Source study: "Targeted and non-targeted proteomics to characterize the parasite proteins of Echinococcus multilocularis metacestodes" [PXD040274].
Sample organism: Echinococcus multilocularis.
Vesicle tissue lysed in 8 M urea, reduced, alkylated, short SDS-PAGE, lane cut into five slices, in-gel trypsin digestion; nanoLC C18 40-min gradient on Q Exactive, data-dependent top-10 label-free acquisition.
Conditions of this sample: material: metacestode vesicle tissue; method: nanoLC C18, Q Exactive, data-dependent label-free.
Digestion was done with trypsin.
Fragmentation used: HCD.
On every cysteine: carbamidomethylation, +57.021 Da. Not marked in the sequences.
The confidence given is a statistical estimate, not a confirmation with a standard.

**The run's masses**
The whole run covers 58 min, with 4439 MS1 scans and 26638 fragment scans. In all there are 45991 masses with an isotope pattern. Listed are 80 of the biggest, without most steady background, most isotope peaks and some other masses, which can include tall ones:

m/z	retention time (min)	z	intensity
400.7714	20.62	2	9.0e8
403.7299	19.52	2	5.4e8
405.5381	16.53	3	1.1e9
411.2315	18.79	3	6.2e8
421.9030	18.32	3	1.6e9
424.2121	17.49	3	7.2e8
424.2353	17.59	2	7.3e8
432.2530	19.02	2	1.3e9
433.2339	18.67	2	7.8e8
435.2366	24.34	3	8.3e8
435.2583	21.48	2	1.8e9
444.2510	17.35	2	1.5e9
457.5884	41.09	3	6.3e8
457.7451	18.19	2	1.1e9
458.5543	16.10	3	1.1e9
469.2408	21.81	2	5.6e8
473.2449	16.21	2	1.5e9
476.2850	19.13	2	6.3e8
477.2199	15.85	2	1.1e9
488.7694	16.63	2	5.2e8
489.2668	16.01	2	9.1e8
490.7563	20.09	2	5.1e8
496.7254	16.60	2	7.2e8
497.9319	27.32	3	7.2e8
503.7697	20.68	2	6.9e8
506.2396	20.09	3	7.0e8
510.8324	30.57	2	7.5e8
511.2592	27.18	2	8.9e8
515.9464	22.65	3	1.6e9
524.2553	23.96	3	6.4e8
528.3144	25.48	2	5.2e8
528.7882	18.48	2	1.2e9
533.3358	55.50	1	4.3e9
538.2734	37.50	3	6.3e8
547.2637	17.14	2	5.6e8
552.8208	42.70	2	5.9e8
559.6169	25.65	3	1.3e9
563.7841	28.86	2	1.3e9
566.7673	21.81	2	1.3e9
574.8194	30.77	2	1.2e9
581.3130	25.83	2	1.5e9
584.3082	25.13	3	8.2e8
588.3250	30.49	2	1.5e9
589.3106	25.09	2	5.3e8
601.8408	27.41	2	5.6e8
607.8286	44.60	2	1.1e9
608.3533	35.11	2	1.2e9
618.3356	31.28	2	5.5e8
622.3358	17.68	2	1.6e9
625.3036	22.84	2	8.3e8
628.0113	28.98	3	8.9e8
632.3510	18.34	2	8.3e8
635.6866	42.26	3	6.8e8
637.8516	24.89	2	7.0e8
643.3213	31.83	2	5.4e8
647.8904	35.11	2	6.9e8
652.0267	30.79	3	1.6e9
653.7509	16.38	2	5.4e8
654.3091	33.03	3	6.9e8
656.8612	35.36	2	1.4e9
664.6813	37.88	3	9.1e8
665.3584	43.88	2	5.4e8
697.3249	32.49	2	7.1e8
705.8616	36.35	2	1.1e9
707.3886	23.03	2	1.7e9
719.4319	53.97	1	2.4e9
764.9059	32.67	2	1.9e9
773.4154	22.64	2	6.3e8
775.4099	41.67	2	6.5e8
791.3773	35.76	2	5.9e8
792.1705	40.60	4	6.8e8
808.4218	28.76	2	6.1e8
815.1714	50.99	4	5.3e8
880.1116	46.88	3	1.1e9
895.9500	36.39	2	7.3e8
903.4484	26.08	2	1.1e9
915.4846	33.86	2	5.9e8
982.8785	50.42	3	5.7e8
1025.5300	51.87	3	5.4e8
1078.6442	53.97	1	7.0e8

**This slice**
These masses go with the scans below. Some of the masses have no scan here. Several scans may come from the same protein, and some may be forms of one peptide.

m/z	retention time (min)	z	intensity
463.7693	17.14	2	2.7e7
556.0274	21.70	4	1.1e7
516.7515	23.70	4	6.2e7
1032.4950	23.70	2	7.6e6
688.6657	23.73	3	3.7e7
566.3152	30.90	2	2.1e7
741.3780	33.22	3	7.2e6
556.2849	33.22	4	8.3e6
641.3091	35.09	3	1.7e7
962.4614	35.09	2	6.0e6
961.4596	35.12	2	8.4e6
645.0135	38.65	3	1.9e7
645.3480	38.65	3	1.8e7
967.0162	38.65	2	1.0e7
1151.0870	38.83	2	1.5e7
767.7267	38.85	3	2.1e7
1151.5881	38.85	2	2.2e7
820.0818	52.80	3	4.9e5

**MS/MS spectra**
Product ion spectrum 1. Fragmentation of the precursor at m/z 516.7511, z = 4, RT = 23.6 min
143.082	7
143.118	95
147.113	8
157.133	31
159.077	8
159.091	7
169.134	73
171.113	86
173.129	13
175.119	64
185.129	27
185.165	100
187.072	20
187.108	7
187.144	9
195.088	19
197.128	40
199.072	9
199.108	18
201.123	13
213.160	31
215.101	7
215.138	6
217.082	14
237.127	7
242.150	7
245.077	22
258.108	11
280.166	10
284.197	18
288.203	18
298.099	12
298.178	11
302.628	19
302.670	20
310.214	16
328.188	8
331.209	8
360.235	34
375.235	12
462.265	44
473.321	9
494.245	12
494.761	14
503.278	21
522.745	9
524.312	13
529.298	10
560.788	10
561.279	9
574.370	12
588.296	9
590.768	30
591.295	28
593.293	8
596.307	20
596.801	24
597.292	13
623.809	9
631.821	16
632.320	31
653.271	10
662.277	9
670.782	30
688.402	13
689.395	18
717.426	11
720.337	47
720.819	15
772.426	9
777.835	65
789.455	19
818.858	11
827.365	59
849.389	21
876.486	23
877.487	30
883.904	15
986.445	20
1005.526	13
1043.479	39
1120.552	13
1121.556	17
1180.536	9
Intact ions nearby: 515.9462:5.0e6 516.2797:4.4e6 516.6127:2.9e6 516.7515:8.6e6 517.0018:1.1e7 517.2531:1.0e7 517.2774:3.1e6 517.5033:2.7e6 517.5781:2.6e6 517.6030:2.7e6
Hits:
#1 TPVIVDVCHGHEEESSIR (99%)
Protein: Expressed protein (EmuJ_000990300, A0A068YFT6)
Assignments: 171.11 [a2] | 777.84 [y13++] | 175.12 [y1] | 827.37 [y14++] | 462.27 [y4] | 1043.48 [y9] | 670.78 [y11++] | 590.77 [y10++] | 849.39 [y7] | 986.45 [y8] | 199.11 [b2] | 288.20 [y2] | 310.21 [PVI internal] | 883.90 [y15++] | 375.24 [y3] | 298.18 [b3] | 818.86 [y14-NH3++] | 280.17 [b3-H2O] | 1180.54 [y10] | 662.28 [y11-NH3++] | 328.19 [IVD internal]
Probably co-isolated: GLLAADESTNTIGKR (3+), giving 284.20 [b3] | 360.24 [y3] | 473.32 [y4] | 574.37 [y5] | 789.46 [y7] | 876.49 [y8] | 1005.53 [y9] | 1120.55 [y10]

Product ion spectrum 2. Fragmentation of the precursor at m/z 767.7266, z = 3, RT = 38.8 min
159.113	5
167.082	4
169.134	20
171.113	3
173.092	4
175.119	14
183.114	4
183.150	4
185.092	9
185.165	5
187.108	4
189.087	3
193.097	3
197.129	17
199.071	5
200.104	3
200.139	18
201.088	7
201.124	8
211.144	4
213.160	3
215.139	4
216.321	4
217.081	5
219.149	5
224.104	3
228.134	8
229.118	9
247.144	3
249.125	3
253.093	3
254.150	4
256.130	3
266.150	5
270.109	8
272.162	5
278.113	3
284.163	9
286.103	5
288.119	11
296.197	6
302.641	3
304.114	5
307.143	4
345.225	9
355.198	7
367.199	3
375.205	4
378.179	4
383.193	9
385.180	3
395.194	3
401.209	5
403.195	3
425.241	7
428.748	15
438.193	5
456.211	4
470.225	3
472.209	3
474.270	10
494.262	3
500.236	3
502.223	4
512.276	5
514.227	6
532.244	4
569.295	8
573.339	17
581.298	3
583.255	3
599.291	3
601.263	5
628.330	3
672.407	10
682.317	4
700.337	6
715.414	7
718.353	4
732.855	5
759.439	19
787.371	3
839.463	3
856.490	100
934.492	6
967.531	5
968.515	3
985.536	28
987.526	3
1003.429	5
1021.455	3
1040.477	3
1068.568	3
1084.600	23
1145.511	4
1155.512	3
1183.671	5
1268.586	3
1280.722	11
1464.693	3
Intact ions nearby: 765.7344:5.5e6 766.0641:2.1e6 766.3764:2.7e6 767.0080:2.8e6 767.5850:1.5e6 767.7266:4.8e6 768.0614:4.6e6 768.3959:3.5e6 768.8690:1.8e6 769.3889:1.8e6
Hits:
#1 ESALMSVSESPVVEPSVVEAVR (99%)
Protein: Expressed protein (EmuJ_000990300, A0A068YFT6)
Assignments: 856.49 [y8] | 985.54 [y9] | 1084.60 [y10] | 169.13 [PV-CO internal] | 759.44 [y7] | 573.34 [y5] | 197.13 [PV internal] | 428.75 [y8++] | 175.12 [y1] | 1280.72 [y12] | 288.12 [b3] | 672.41 [y6] | 474.27 [y4] | 345.23 [y3] | 229.12 [VE internal] | 185.09 [SP internal] | 284.16 [SPV internal] | 383.19 [b4-H2O] | 270.11 [b3-H2O] | 201.12 [VE-CO internal] | 425.24 [PVVE internal] | 201.09 [EA internal] | 700.34 [b7-H2O] | 296.20 [PVV internal] | 514.23 [b5-H2O] | 217.08 [b2] | 199.07 [b2-H2O] | 266.15 [SPV-H2O internal] | 1003.43 [b10-H2O] | 401.21 [b4] | 601.26 [b6-H2O] | 286.10 [SES-H2O internal] | 967.53 [y9-H2O] | 1183.67 [y11] | 159.11 [SV-CO internal] | 512.28 [PSVVE internal] | 304.11 [SES internal] | 272.16 [SAL internal] | 254.15 [SAL-H2O internal] | 718.35 [b7] | 173.09 [EA-CO internal] | 532.24 [b5] | 167.08 [SP-H2O internal] | 187.11 [SV internal] | 968.52 [y9-NH3] | 839.46 [y8-NH3] | 171.11 [AV internal] | 1021.46 [b10] | 787.37 [b8-H2O] | 189.09 [a2]

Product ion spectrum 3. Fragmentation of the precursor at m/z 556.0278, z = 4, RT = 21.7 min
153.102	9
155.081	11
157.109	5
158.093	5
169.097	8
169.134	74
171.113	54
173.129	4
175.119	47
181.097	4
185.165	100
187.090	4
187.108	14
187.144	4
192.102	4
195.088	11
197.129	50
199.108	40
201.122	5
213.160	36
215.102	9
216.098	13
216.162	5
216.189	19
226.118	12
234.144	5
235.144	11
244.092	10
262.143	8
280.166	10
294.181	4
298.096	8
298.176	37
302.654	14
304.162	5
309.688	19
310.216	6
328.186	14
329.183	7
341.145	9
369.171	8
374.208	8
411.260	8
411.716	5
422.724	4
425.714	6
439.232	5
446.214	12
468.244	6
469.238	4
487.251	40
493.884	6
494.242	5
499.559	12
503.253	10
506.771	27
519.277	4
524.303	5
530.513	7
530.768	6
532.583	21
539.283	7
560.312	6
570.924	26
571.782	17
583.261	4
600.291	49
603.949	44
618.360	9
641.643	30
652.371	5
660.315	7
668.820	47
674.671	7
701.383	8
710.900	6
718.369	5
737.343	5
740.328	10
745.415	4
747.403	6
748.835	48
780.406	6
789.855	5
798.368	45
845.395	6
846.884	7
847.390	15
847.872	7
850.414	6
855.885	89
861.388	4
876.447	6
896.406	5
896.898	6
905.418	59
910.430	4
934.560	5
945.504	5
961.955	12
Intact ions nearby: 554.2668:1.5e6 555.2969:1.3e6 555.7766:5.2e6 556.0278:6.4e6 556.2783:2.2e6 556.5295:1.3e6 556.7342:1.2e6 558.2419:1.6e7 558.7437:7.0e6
Hits:
#1 TPVIVDVCHGHEEESSIRR isolated at M+1 (99%)
Protein: Expressed protein (EmuJ_000990300, A0A068YFT6)
Assignments: 185.17 [VI-CO internal] | 855.89 [y14++] | 169.13 [PV-CO internal] | 905.42 [y15++] | 171.11 [a2] | 197.13 [PV internal] | 600.29 [y10++] | 748.84 [y12++] | 668.82 [y11++] | 175.12 [y1] | 798.37 [y13++] | 603.95 [y15+++] | 199.11 [b2] | 298.18 [b3] | 213.16 [VI internal] | 641.64 [y16+++] | 570.92 [y14+++] | 532.58 [y13+++] | 309.69 [y5++] | 571.78 [y9++] | 847.39 [y14-H2O++ iso1] | 328.19 [IVD internal] | 187.11 [VD-CO internal] | 499.56 [y12+++] | 961.96 [y16++] | 446.21 [y11+++] | 195.09 [HG internal] | 503.25 [y8++] | 740.33 [y12-NH3++] | 280.17 [b3-H2O] | 215.10 [VD internal] | 374.21 [y6++] | 298.10 [CH internal] | 411.26 [b4] | 846.88 [y14-H2O++] | 660.32 [y11-NH3++] | 530.51 [y18++++] | 674.67 [y17+++] | 530.77 [b10-H2O++] | 896.90 [y15-NH3++] | 747.40 [y6] | 876.45 [y7] | 158.09 [y1-NH3] | 789.86 [y13-NH3++] | 494.24 [y8-H2O++] | 201.12 [SI internal] | 737.34 [b13++] | 157.11 [y1-H2O] | 896.41 [y15-H2O++] | 173.13 [SI-CO internal] | 181.10 [b2-H2O]

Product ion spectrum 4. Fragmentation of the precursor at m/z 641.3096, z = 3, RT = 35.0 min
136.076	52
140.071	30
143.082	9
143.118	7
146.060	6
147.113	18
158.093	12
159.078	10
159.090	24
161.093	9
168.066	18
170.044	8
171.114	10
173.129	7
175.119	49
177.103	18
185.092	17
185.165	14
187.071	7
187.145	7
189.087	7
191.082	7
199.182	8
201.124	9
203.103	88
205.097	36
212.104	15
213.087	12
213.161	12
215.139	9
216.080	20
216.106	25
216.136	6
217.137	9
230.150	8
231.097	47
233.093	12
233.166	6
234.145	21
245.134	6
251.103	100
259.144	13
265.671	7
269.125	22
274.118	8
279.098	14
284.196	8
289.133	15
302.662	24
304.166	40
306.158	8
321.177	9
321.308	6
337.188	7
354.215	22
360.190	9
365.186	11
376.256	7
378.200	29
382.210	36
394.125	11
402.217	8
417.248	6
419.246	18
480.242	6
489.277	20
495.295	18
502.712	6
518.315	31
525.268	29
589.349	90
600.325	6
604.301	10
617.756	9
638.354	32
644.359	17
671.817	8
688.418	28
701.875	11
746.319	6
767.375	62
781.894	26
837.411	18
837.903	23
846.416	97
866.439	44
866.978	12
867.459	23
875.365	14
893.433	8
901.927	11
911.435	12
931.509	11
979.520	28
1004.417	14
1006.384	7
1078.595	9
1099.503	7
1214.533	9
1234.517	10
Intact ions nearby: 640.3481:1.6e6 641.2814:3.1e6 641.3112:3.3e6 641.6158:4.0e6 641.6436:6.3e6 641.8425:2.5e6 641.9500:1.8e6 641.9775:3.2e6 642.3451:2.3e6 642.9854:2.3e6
Hits:
#1 TEECDRLSNEVAVLMR (99%)
Protein: Expressed protein (EmuJ_000990300, A0A068YFT6)
Assignments: 846.42 [y14++] | 589.35 [y5] | 203.10 [a2] | 175.12 [y1] | 231.10 [b2] | 518.32 [y4] | 688.42 [y6] | 781.89 [y13++] | 837.90 [y14-NH3++] | 419.25 [y3] | 837.41 [y14-H2O++] | 644.36 [y11++] | 289.13 [y2-NH3] | 158.09 [y1-NH3] | 213.09 [b2-H2O] | 701.88 [y12++] | 901.93 [y15-H2O++] | 931.51 [y8] | 1234.52 [b10] | 617.76 [b10++] | 306.16 [y2] | 284.20 [AVL internal] | 402.22 [y3-NH3]
Probably co-isolated: DYDWKDSNMELFGSSK (3+), giving 147.11 [y1] | 234.15 [y2] | 279.10 [b2] | 321.18 [y3] | 378.20 [y4] | 394.13 [b3] | 525.27 [y5] | 638.35 [y6] | 1214.53 [y11]

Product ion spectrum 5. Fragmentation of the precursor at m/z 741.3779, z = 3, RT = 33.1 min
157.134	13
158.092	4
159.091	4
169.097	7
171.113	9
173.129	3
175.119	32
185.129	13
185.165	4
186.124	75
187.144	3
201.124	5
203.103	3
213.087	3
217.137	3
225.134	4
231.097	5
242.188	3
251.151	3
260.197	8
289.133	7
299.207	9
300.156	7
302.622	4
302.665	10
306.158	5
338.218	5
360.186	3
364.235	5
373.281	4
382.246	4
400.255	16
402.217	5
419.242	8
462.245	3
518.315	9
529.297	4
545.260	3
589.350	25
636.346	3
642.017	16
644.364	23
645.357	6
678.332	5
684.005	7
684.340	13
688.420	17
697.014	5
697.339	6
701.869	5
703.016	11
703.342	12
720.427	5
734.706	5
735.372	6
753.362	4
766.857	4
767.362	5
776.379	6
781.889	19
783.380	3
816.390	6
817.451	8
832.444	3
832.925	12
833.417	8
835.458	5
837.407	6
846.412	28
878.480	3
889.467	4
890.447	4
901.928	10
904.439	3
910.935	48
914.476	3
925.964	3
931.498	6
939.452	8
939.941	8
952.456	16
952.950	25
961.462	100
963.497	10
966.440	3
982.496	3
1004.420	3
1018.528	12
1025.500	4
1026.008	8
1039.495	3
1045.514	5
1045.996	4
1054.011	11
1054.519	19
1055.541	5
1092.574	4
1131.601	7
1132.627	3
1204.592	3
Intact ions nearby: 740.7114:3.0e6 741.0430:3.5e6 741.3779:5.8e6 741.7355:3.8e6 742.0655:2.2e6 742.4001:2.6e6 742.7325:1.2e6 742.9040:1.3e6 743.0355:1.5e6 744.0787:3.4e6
Hits:
#1 LGKTEECDRLSNEVAVLMR isolated at M+2 (99%)
Protein: Expressed protein (EmuJ_000990300, A0A068YFT6)
Assignments: 961.46 [y16++] | 186.12 [GK internal] | 910.94 [y15++] | 175.12 [y1] | 846.41 [y14++] | 589.35 [y5] | 952.95 [y16-NH3++] | 644.36 [y11++] | 1054.52 [y18++ iso1] | 781.89 [y13++] | 688.42 [y6] | 400.26 [b4] | 952.46 [y16-H2O++] | 684.34 [y17+++ iso1] | 1018.53 [y9] | 1054.01 [y18++] | 703.02 [y18+++] | 901.93 [y15-H2O++] | 299.21 [b3] | 518.32 [y4] | 171.11 [b2] | 1026.01 [y17++ iso1] | 817.45 [y7] | 419.24 [y3] | 684.01 [y17+++] | 300.16 [EVA internal] | 1131.60 [y10] | 289.13 [y2-NH3] | 837.41 [y14-H2O++] | 931.50 [y8] | 816.39 [b14++] | 767.36 [b13++ iso1] | 402.22 [y3-NH3] | 701.87 [y12++] | 306.16 [y2] | 1045.51 [y18-NH3++] | 734.71 [precursor-H2O+++] | 231.10 [TE internal] | 201.12 [LS internal] | 766.86 [b13++] | 529.30 [b5] | 382.25 [b4-H2O] | 158.09 [y1-NH3] | 1025.50 [y17++] | 914.48 [y8-NH3] | 251.15 [y4-NH3++] | 213.09 [TE-H2O internal] | 545.26 [b9++] | 203.10 [TE-CO internal] | 173.13 [LS-CO internal]

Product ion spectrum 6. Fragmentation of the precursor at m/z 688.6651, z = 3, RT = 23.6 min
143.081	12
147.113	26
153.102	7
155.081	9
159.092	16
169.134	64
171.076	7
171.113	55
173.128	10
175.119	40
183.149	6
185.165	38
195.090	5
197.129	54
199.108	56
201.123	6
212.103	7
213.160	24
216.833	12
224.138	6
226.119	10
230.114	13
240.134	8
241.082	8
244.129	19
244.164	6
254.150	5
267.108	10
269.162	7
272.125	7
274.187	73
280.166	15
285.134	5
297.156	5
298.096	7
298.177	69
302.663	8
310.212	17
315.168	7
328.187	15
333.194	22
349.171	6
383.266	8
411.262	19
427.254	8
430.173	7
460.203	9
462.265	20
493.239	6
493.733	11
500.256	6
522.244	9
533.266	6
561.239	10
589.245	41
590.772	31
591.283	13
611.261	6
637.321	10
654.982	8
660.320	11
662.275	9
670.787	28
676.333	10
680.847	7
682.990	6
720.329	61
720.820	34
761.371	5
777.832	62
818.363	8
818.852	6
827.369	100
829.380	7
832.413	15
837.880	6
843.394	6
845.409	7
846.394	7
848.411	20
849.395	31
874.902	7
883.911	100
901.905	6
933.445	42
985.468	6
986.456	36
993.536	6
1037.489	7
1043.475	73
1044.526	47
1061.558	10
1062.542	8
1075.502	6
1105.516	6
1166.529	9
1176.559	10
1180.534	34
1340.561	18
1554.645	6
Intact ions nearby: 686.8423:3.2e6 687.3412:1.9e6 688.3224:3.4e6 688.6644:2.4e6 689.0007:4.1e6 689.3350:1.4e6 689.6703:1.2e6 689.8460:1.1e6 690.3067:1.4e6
The same neutral mass as scan 1, in a different charge state and at about the same time. The peaks in common include scan 1's y8, y9, y10, y10++, y11++, y13++, y14++ and y15++.
Hits:
#1 TPVIVDVCHGHEEESSIR (99%)
Protein: Expressed protein (EmuJ_000990300, A0A068YFT6)
Assignments: 827.37 [y14++] | 883.91 [y15++] | 1043.48 [y9] | 298.18 [b3] | 169.13 [PV-CO internal] | 777.83 [y13++] | 199.11 [b2] | 171.11 [a2] | 197.13 [PV internal] | 933.45 [y16++] | 175.12 [y1] | 185.17 [VI-CO internal] | 986.46 [y8] | 1180.53 [y10] | 849.40 [y7] | 590.77 [y10++] | 670.79 [y11++] | 213.16 [VI internal] | 462.27 [y4] | 411.26 [b4] | 1340.56 [y11] | 310.21 [PVI internal] | 328.19 [IVD internal] | 280.17 [b3-H2O] | 493.73 [y8++] | 173.13 [SI-CO internal] | 267.11 [HE internal] | 662.28 [y11-NH3++] | 522.24 [y9++] | 383.27 [a4] | 427.25 [VIVD internal] | 654.98 [y17+++] | 818.36 [y14-H2O++] | 874.90 [y15-H2O++] | 298.10 [CH internal] | 201.12 [SI internal] | 818.85 [y14-NH3++] | 682.99 [precursor-NH3+++] | 195.09 [HG internal]
Probably co-isolated: SGVFHSLDSGDVR (2+), giving 244.13 [b3] | 274.19 [y2] | 533.27 [y5] | 848.41 [y8] | 985.47 [y9]

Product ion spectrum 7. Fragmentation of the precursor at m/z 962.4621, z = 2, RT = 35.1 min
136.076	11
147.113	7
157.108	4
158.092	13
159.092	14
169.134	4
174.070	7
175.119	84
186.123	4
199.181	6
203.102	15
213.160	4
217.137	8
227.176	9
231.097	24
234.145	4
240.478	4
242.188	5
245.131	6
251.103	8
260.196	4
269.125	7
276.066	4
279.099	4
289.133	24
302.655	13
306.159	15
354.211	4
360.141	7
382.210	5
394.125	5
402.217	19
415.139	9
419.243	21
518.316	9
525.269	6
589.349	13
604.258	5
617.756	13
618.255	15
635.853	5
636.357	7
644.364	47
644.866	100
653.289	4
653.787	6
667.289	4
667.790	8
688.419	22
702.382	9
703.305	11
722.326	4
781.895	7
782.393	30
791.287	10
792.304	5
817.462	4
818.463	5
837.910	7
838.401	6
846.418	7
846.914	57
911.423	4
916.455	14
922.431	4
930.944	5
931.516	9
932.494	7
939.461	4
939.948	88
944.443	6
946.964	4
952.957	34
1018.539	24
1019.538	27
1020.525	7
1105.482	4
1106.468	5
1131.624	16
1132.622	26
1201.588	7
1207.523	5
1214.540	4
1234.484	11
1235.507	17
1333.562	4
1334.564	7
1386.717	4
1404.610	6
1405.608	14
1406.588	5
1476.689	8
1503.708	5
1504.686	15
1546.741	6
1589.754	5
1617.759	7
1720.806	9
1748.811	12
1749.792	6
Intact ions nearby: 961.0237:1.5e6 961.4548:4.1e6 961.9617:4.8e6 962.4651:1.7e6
Hits:
#1 TEECDRLSNEVAVLMR isolated at M+2 (95%)
Protein: Expressed protein (EmuJ_000990300, A0A068YFT6)
Assignments: 644.87 [y11++ iso1] | 175.12 [y1] | 846.91 [y14++ iso1] | 644.36 [y11++] | 952.96 [precursor-NH3++] | 782.39 [y13++ iso1] | 1019.54 [y9 iso1] | 1132.62 [y10 iso1] | 231.10 [b2] | 289.13 [y2-NH3] | 1018.54 [y9] | 688.42 [y6] | 419.24 [y3] | 402.22 [y3-NH3] | 1131.62 [y10] | 203.10 [a2] | 306.16 [y2] | 618.26 [b10++ iso1] | 1405.61 [b12 iso1] | 158.09 [y1-NH3] | 617.76 [b10++] | 589.35 [y5] | 518.32 [y4] | 931.52 [y8] | 667.79 [b11++ iso1] | 846.42 [y14++] | 360.14 [b3] | 837.91 [y14-NH3++] | 781.90 [y13++] | 636.36 [y11-NH3++ iso1] | 1334.56 [b11 iso1] | 1404.61 [b12] | 635.85 [y11-NH3++] | 818.46 [y7 iso1] | 157.11 [y1-H2O] | 1333.56 [b11] | 817.46 [y7] | 667.29 [b11++]

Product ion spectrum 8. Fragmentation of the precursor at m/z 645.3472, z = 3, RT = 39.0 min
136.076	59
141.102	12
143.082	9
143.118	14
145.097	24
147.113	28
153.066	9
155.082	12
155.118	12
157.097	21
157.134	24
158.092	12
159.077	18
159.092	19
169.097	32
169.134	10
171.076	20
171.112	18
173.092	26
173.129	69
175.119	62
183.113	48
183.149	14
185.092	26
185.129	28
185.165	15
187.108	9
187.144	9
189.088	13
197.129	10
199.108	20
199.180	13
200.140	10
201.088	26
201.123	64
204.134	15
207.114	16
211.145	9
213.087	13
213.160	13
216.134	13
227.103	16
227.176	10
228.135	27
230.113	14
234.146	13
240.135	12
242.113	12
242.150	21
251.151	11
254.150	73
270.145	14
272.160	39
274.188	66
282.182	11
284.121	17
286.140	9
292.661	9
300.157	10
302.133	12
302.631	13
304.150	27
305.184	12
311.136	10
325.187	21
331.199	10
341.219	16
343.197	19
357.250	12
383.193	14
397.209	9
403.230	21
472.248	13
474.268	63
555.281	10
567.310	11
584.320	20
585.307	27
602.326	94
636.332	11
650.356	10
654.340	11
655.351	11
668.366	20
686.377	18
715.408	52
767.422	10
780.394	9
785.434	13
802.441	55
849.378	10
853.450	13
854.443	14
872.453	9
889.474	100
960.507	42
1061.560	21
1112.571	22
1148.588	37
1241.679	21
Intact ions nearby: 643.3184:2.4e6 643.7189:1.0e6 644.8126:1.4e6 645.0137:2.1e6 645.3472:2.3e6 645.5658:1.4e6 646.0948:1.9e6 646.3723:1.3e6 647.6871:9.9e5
Hits:
#1 LSALAETVSTASSLQAEVR isolated at M+1 (99%)
Protein: Expressed protein (EmuJ_000990300, A0A068YFT6)
Assignments: 889.47 [y8] | 602.33 [y5] | 254.15 [b3-H2O] | 173.13 [a2] | 274.19 [y2] | 201.12 [b2] | 474.27 [y4] | 175.12 [y1] | 802.44 [y7] | 715.41 [y6] | 183.11 [b2-H2O] | 960.51 [y9] | 272.16 [b3] | 1148.59 [y11] | 169.10 [VS-H2O internal] | 185.13 [AL internal] | 173.09 [TA internal] | 201.09 [AE internal] | 145.10 [TA-CO internal] | 157.13 [AL-CO internal] | 242.15 [LQ internal] | 403.23 [y3] | 1061.56 [y10] | 171.08 [ST-H2O internal] | 584.32 [y5-H2O] | 668.37 [b7-H2O] | 343.20 [SALA internal] | 686.38 [b7] | 159.08 [SA internal] | 284.12 [AET-H2O internal] | 189.09 [ST internal] | 472.25 [y9-NH3++] | 785.43 [b8] | 158.09 [y1-NH3] | 302.13 [AET internal] | 155.08 [TA-H2O internal] | 567.31 [b6-H2O] | 300.16 [AEV internal] | 767.42 [b8-H2O] | 292.66 [y5-H2O++] | 872.45 [y8-NH3] | 187.11 [VS internal]

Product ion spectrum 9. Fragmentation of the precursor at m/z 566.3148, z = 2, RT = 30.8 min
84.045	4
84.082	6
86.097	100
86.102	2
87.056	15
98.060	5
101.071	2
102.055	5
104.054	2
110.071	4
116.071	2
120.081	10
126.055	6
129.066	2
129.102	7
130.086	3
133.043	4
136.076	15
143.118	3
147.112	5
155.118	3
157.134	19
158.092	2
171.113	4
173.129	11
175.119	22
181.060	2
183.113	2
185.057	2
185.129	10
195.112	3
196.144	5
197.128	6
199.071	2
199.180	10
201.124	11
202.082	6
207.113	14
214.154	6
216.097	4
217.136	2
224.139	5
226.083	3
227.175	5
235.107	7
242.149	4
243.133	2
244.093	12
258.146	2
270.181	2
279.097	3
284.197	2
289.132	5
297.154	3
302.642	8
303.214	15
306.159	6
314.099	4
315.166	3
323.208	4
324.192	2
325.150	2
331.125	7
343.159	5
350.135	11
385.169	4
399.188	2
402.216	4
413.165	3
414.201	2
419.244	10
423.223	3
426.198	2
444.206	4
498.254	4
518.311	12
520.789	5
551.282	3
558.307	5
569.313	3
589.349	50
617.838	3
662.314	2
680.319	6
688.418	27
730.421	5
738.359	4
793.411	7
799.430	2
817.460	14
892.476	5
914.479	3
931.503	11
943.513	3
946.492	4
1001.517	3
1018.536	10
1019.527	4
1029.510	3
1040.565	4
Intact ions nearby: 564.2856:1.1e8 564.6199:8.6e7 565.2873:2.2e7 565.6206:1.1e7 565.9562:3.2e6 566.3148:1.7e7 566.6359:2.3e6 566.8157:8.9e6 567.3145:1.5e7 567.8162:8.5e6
Against scan 4, this peptide measures about 790.29 Da lighter. Recurring here: that scan's y1, y2, y3, y4, y5, y6 and y8.
Hits:
#1 LSNEVAVLMR (99%)
Protein: Expressed protein (EmuJ_000990300, A0A068YFT6)
Assignments: 86.10 [L/I immonium] | 589.35 [y5] | 688.42 [y6] | 175.12 [y1] | 87.06 [N immonium] | 817.46 [y7] | 244.09 [NE internal] | 518.31 [y4] | 931.50 [y8] | 173.13 [a2] | 201.12 [b2] | 419.24 [y3] | 1018.54 [y9] | 331.13 [SNE internal] | 306.16 [y2] | 202.08 [SN internal] | 102.06 [E immonium] | 343.16 [NEV internal] | 289.13 [y2-NH3] | 84.05 [E-H2O immonium] | 171.11 [VA internal] | 444.21 [b4] | 216.10 [NE-CO internal] | 402.22 [y3-NH3] | 226.08 [NE-H2O internal] | 143.12 [VA-CO internal] | 315.17 [b3] | 914.48 [y8-NH3] | 1001.52 [y9-NH3] | 297.15 [b3-H2O] | 325.15 [NEV-H2O internal] | 426.20 [b4-H2O] | 104.05 [M immonium] | 284.20 [AVL internal] | 270.18 [VAV internal] | 183.11 [b2-H2O] | 414.20 [NEVA internal] | 158.09 [y1-NH3]

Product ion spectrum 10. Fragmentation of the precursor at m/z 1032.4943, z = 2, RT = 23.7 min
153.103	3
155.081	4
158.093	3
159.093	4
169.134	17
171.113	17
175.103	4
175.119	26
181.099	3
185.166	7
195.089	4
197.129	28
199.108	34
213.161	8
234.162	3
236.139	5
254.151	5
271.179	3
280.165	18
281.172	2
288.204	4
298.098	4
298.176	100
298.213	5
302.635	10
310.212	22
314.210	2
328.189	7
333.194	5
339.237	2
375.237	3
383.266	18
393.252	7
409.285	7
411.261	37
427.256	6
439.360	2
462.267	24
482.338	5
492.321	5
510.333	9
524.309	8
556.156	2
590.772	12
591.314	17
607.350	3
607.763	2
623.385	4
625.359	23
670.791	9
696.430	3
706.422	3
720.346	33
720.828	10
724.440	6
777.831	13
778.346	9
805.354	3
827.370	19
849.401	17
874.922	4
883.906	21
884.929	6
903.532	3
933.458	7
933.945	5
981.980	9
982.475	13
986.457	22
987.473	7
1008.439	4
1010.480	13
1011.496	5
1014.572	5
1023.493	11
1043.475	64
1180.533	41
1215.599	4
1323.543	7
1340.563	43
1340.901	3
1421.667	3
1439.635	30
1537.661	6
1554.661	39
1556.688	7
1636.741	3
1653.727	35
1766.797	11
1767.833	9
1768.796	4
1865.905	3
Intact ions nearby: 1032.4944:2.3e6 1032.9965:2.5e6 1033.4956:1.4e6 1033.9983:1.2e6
Same neutral mass as scan 6, at another charge and at about the same time. Shared peaks include that scan's y10, y10++, y11, y11++, y13++, y14++, y15++ and y16++.
Hits:
#1 TPVIVDVCHGHEEESSIR (99%)
Protein: Expressed protein (EmuJ_000990300, A0A068YFT6)
Assignments: 298.18 [b3] | 1043.48 [y9] | 1340.56 [y11] | 1180.53 [y10] | 1554.66 [y13] | 411.26 [b4] | 1653.73 [y14] | 199.11 [b2] | 720.35 [y6] | 1439.64 [y12] | 197.13 [PV internal] | 175.12 [y1] | 462.27 [y4] | 625.36 [b6] | 310.21 [PVI internal] | 986.46 [y8] | 883.91 [y15++] | 827.37 [y14++] | 383.27 [a4] | 280.17 [b3-H2O] | 849.40 [y7] | 591.31 [y5] | 171.11 [a2] | 169.13 [PV-CO internal] | 777.83 [y13++] | 982.48 [y17++ iso1] | 590.77 [y10++] | 1766.80 [y15] | 1023.49 [precursor-H2O++] | 981.98 [y17++] | 670.79 [y11++] | 510.33 [b5] | 524.31 [PVIVD internal] | 213.16 [VI internal] | 409.29 [PVIV internal] | 1323.54 [y11-NH3] | 328.19 [IVD internal] | 185.17 [VI-CO internal] | 393.25 [b4-H2O] | 933.46 [y16++] | 427.26 [VIVD internal] | 492.32 [b5-H2O] | 482.34 [a5] | 298.10 [CH internal] | 1215.60 [b11] | 288.20 [y2] | 195.09 [HG internal] | 158.09 [y1-NH3] | 1865.91 [y16] | 706.42 [b7-H2O] | 271.18 [y2-NH3] | 375.24 [y3] | 181.10 [b2-H2O] | 607.35 [b6-H2O]

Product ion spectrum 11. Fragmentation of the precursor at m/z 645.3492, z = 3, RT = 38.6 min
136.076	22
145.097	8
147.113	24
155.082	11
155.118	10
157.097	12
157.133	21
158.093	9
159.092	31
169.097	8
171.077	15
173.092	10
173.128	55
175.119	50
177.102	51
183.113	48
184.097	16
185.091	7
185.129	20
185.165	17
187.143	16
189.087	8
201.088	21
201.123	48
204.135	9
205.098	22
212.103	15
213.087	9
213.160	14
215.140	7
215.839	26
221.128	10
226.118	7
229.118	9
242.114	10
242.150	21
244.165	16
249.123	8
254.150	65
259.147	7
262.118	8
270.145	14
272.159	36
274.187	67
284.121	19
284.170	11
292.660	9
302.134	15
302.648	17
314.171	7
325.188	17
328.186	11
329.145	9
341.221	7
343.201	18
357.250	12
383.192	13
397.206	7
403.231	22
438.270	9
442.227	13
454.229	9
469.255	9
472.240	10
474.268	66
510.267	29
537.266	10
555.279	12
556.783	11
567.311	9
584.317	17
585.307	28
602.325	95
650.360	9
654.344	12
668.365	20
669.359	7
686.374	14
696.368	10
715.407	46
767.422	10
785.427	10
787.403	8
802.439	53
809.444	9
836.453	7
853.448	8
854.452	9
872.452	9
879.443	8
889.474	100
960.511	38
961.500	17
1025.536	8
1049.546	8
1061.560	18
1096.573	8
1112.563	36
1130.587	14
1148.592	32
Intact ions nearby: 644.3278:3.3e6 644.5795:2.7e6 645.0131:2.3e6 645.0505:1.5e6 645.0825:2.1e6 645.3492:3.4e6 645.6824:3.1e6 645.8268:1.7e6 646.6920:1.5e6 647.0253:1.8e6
Hits:
#1 LSALAETVSTASSLQAEVR isolated at M+1 (99%)
Protein: Expressed protein (EmuJ_000990300, A0A068YFT6)
Assignments: 889.47 [y8] | 602.33 [y5] | 274.19 [y2] | 474.27 [y4] | 254.15 [b3-H2O] | 173.13 [a2] | 802.44 [y7] | 175.12 [y1] | 183.11 [b2-H2O] | 201.12 [b2] | 715.41 [y6] | 960.51 [y9] | 272.16 [b3] | 1148.59 [y11] | 403.23 [y3] | 242.15 [LQ internal] | 201.09 [AE internal] | 157.13 [AL-CO internal] | 185.13 [AL internal] | 668.37 [b7-H2O] | 343.20 [SALA internal] | 1061.56 [y10] | 584.32 [y5-H2O] | 244.17 [a3] | 171.08 [ST-H2O internal] | 302.13 [AET internal] | 686.37 [b7] | 1130.59 [y11-H2O] | 442.23 [LQAE internal] | 155.08 [TA-H2O internal] | 173.09 [TA internal] | 229.12 [EV internal] | 292.66 [y5-H2O++] | 329.15 [QAE internal] | 438.27 [b5-H2O] | 567.31 [b6-H2O] | 872.45 [y8-NH3] | 158.09 [y1-NH3] | 189.09 [ST internal] | 145.10 [TA-CO internal] | 314.17 [LAE internal]

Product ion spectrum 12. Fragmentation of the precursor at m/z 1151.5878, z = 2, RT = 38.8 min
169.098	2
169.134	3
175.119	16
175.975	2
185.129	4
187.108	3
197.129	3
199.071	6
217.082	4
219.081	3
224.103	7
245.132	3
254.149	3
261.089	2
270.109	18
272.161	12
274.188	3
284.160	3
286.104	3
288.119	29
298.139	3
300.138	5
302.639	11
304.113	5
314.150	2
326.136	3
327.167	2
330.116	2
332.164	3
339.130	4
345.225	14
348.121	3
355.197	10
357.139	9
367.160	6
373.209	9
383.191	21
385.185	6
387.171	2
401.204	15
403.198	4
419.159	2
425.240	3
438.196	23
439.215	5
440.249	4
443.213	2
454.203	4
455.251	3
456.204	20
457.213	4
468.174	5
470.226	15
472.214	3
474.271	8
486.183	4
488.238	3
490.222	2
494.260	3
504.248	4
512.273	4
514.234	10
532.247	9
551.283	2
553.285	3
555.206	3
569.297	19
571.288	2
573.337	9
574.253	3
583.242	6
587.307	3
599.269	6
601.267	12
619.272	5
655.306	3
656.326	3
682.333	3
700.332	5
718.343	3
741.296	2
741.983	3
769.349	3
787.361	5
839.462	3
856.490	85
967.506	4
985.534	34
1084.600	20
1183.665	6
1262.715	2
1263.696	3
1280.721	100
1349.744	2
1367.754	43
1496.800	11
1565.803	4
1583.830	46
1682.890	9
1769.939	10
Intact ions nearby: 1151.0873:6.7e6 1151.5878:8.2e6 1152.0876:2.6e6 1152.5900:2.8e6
Hits:
#1 ESALMSVSESPVVEPSVVEAVR isolated at M+1 (99%)
Protein: Expressed protein (EmuJ_000990300, A0A068YFT6)
Assignments: 1280.72 [y12] | 856.49 [y8] | 1583.83 [y15] | 1367.75 [y13] | 985.53 [y9] | 288.12 [b3] | 383.19 [b4-H2O] | 1084.60 [y10] | 270.11 [b3-H2O] | 175.12 [y1] | 401.20 [b4] | 345.23 [y3] | 601.27 [b6-H2O] | 272.16 [SAL internal] | 1496.80 [y14] | 514.23 [b5-H2O] | 1769.94 [y17] | 1682.89 [y16] | 573.34 [y5] | 373.21 [a4] | 532.25 [b5] | 474.27 [y4] | 199.07 [b2-H2O] | 1183.67 [y11] | 700.33 [b7-H2O] | 304.11 [SES internal] | 619.27 [b6] | 787.36 [b8-H2O] | 185.13 [AL internal] | 217.08 [b2] | 504.25 [a5] | 512.27 [PSVVE internal] | 718.34 [b7] | 245.13 [LM internal] | 839.46 [y8-NH3] | 219.08 [MS internal] | 286.10 [SES-H2O internal] | 254.15 [SAL-H2O internal] | 332.16 [LMS internal] | 425.24 [PVVE internal] | 187.11 [SV internal] | 274.19 [y2] | 284.16 [SPV internal] | 169.13 [PV-CO internal] | 1263.70 [y12-NH3] | 197.13 [PV internal] | 1262.72 [y12-H2O] | 1349.74 [y13-H2O] | 169.10 [SV-H2O internal]

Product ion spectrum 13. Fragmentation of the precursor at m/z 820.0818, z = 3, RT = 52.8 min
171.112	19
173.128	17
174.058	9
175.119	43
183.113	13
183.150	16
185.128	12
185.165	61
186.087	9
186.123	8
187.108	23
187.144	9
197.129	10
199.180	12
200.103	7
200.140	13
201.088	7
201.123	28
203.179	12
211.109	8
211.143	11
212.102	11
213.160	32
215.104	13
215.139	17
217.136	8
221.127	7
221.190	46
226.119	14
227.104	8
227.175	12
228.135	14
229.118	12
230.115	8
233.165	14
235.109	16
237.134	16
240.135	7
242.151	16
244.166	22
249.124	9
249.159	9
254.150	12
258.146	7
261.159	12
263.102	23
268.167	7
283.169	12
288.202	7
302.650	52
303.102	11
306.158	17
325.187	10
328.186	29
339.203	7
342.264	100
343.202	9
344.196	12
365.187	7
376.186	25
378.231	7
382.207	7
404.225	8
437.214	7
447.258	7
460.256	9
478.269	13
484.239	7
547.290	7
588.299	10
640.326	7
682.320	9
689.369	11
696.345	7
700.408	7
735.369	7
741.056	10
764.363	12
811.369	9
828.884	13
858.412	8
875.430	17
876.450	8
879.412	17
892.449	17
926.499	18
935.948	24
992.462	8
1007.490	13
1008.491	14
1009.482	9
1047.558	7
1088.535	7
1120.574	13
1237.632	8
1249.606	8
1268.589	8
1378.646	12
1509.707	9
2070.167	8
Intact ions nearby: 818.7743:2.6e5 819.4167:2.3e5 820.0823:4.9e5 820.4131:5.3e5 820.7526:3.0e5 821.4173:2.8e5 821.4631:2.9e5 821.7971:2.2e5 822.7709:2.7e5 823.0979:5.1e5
Hits:
#1 LVDFIITFMEEIDKELSEMR (99%)
Protein: Actin-related protein 2/3 complex subunit 4 (EmuJ_000204800, A0A087W0Q6)
Assignments: 185.17 [a2] | 175.12 [y1] | 213.16 [b2] | 328.19 [b3] | 376.19 [DFI internal] | 935.95 [y15++] | 879.41 [y14++] | 892.45 [y7] | 875.43 [y7-NH3] | 306.16 [y2] | 1008.49 [y8 iso1] | 828.88 [y13++] | 1007.49 [y8] | 1120.57 [y9] | 1378.65 [y11] | 764.36 [y6] | 1509.71 [y12] | 1249.61 [y10]

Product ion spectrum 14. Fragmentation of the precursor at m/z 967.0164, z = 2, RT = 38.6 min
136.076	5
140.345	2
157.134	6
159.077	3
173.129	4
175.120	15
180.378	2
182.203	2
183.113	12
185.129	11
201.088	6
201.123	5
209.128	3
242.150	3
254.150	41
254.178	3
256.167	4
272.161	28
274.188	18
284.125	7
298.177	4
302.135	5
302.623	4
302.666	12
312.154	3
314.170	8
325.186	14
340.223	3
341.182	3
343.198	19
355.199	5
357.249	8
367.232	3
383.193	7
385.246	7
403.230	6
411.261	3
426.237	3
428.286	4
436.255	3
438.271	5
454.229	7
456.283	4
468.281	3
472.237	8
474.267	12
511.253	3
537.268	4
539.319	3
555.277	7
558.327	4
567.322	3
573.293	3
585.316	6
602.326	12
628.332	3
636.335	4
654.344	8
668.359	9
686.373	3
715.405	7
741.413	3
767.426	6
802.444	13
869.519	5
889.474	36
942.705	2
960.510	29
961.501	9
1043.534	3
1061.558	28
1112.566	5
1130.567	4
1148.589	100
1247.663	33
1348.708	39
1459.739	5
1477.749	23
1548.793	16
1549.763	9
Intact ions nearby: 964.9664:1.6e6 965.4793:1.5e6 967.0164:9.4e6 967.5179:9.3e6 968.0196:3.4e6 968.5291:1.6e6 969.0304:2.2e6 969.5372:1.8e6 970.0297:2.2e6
Hits:
#1 LSALAETVSTASSLQAEVR (99%)
Protein: Expressed protein (EmuJ_000990300, A0A068YFT6)
Assignments: 1148.59 [y11] | 254.15 [b3-H2O] | 1348.71 [y13] | 889.47 [y8] | 1247.66 [y12] | 960.51 [y9] | 1061.56 [y10] | 272.16 [b3] | 1477.75 [y14] | 343.20 [SALA internal] | 274.19 [y2] | 1548.79 [y15] | 175.12 [y1] | 802.44 [y7] | 183.11 [b2-H2O] | 602.33 [y5] | 474.27 [y4] | 185.13 [AL internal] | 668.36 [b7-H2O] | 314.17 [LAE internal] | 357.25 [a4] | 715.41 [y6] | 284.13 [AET-H2O internal] | 385.25 [b4] | 767.43 [b8-H2O] | 157.13 [AL-CO internal] | 403.23 [y3] | 201.09 [AE internal] | 201.12 [b2] | 438.27 [b5-H2O] | 302.14 [AET internal] | 428.29 [a5] | 456.28 [b5] | 256.17 [ALA internal] | 173.13 [a2] | 242.15 [LQ internal] | 686.37 [b7] | 159.08 [SA internal] | 367.23 [b4-H2O]

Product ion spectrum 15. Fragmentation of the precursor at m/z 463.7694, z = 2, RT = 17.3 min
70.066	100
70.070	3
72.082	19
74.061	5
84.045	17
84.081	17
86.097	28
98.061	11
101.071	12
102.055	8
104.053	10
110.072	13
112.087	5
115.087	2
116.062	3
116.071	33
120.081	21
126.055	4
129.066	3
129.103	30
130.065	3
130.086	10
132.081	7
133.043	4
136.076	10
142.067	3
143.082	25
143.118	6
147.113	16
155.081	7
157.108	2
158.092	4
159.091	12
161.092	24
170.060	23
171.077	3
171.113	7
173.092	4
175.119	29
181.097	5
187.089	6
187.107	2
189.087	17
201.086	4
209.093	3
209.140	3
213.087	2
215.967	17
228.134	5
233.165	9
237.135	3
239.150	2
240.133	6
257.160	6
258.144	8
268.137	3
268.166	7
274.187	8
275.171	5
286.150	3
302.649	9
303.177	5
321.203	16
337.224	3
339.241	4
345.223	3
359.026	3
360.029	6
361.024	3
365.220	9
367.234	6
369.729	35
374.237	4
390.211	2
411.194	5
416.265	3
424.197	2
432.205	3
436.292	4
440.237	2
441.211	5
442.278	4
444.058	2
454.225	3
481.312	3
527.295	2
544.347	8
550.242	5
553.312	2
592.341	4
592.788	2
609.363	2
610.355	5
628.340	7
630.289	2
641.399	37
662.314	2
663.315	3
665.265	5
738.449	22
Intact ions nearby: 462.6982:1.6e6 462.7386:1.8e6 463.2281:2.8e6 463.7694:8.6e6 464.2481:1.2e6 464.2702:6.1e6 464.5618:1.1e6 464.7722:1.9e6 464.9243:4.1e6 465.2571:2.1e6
Hits:
#1 STPPGLVQK (99%)
Protein: Expressed protein (EmuJ_000990300, A0A068YFT6)
Assignments: 70.07 [P immonium] | 641.40 [y6] | 369.73 [y7++] | 129.10 [y1-H2O] | 86.10 [L/I immonium] | 161.09 [a2] | 738.45 [y7] | 72.08 [V immonium] | 84.05 [Q-NH3 immonium] | 84.08 [K-NH3 immonium] | 189.09 [b2] | 147.11 [y1] | 321.20 [y6++] | 101.07 [Q immonium] | 130.09 [y1-NH3] | 365.22 [PPGL internal] | 544.35 [y5] | 258.14 [a3] | 268.17 [PGL internal] | 367.23 [PGLV internal] | 257.16 [y2-H2O] | 275.17 [y2] | 74.06 [T immonium] | 374.24 [y3] | 171.08 [b2-H2O]

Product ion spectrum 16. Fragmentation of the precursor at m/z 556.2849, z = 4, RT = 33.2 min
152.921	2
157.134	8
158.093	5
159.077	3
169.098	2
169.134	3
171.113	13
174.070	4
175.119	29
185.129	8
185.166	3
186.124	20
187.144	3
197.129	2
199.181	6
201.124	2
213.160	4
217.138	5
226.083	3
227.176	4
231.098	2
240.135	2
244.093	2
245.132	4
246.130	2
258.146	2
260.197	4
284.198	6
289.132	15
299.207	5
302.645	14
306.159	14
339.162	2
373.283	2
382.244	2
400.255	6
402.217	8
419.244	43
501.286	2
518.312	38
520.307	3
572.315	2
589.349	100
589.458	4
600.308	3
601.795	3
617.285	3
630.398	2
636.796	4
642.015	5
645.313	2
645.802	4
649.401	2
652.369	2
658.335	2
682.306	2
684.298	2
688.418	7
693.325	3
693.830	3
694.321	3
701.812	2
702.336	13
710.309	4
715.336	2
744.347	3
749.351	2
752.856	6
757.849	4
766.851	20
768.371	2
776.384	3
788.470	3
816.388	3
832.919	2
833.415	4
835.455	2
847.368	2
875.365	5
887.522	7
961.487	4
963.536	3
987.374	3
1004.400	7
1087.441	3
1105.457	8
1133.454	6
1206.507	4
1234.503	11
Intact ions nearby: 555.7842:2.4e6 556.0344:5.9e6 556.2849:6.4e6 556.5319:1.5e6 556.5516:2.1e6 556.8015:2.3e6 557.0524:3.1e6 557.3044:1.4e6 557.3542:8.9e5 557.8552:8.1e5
Hits:
#1 LGKTEECDRLSNEVAVLMR isolated at M+2 (99%)
Protein: Expressed protein (EmuJ_000990300, A0A068YFT6)
Assignments: 589.35 [y5] | 419.24 [y3] | 518.31 [y4] | 175.12 [y1] | 766.85 [b13++] | 186.12 [GK internal] | 289.13 [y2-NH3] | 306.16 [y2] | 702.34 [b12++] | 171.11 [b2] | 402.22 [y3-NH3] | 688.42 [y6] | 400.26 [b4] | 284.20 [AVL internal] | 299.21 [b3] | 158.09 [y1-NH3] | 217.14 [LM-CO internal] | 245.13 [LM internal] | 213.16 [VL internal] | 636.80 [b11-NH3++] | 757.85 [b13-H2O++] | 816.39 [b14++] | 226.08 [NE-H2O internal] | 693.83 [b12-H2O++ iso1] | 185.17 [VL-CO internal] | 693.33 [b12-H2O++] | 601.80 [b10++] | 201.12 [LS internal] | 645.31 [b11++] | 382.24 [b4-H2O] | 658.34 [b6] | 501.29 [y4-NH3] | 244.09 [NE internal] | 231.10 [TE internal]

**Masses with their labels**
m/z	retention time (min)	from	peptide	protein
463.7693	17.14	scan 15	STPPGLVQK	Expressed protein (A0A068YFT6)
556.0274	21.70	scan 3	TPVIVDVCHGHEEESSIRR isolated at M+1	Expressed protein (A0A068YFT6)
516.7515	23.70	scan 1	TPVIVDVCHGHEEESSIR	Expressed protein (A0A068YFT6)
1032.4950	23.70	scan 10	TPVIVDVCHGHEEESSIR	Expressed protein (A0A068YFT6)
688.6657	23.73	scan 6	TPVIVDVCHGHEEESSIR	Expressed protein (A0A068YFT6)
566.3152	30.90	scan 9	LSNEVAVLMR	Expressed protein (A0A068YFT6)
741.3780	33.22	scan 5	LGKTEECDRLSNEVAVLMR isolated at M+2	Expressed protein (A0A068YFT6)
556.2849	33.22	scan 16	LGKTEECDRLSNEVAVLMR isolated at M+2	Expressed protein (A0A068YFT6)
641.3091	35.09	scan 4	TEECDRLSNEVAVLMR	Expressed protein (A0A068YFT6)
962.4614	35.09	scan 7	TEECDRLSNEVAVLMR isolated at M+2	Expressed protein (A0A068YFT6)
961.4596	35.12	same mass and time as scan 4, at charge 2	TEECDRLSNEVAVLMR	Expressed protein (A0A068YFT6)
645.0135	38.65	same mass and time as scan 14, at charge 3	LSALAETVSTASSLQAEVR	Expressed protein (A0A068YFT6)
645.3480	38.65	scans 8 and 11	LSALAETVSTASSLQAEVR isolated at M+1	Expressed protein (A0A068YFT6)
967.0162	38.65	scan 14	LSALAETVSTASSLQAEVR	Expressed protein (A0A068YFT6)
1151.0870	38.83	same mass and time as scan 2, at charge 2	ESALMSVSESPVVEPSVVEAVR	Expressed protein (A0A068YFT6)
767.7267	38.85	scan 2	ESALMSVSESPVVEPSVVEAVR	Expressed protein (A0A068YFT6)
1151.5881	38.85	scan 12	ESALMSVSESPVVEPSVVEAVR isolated at M+1	Expressed protein (A0A068YFT6)
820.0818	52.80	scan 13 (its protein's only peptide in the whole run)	LVDFIITFMEEIDKELSEMR	Actin-related protein 2/3 complex subunit 4 (A0A087W0Q6) (rests on one peptide)

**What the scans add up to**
- Scans 1, 2, 3, 4, 5, 6, 7, 8, 9, 10, 11, 12, 14, 15 and 16: 8 peptides of Expressed protein (EmuJ_000990300, A0A068YFT6). These scans cover residues 16-34, 43-64, 71-98 and 108-126 of its 395 residues.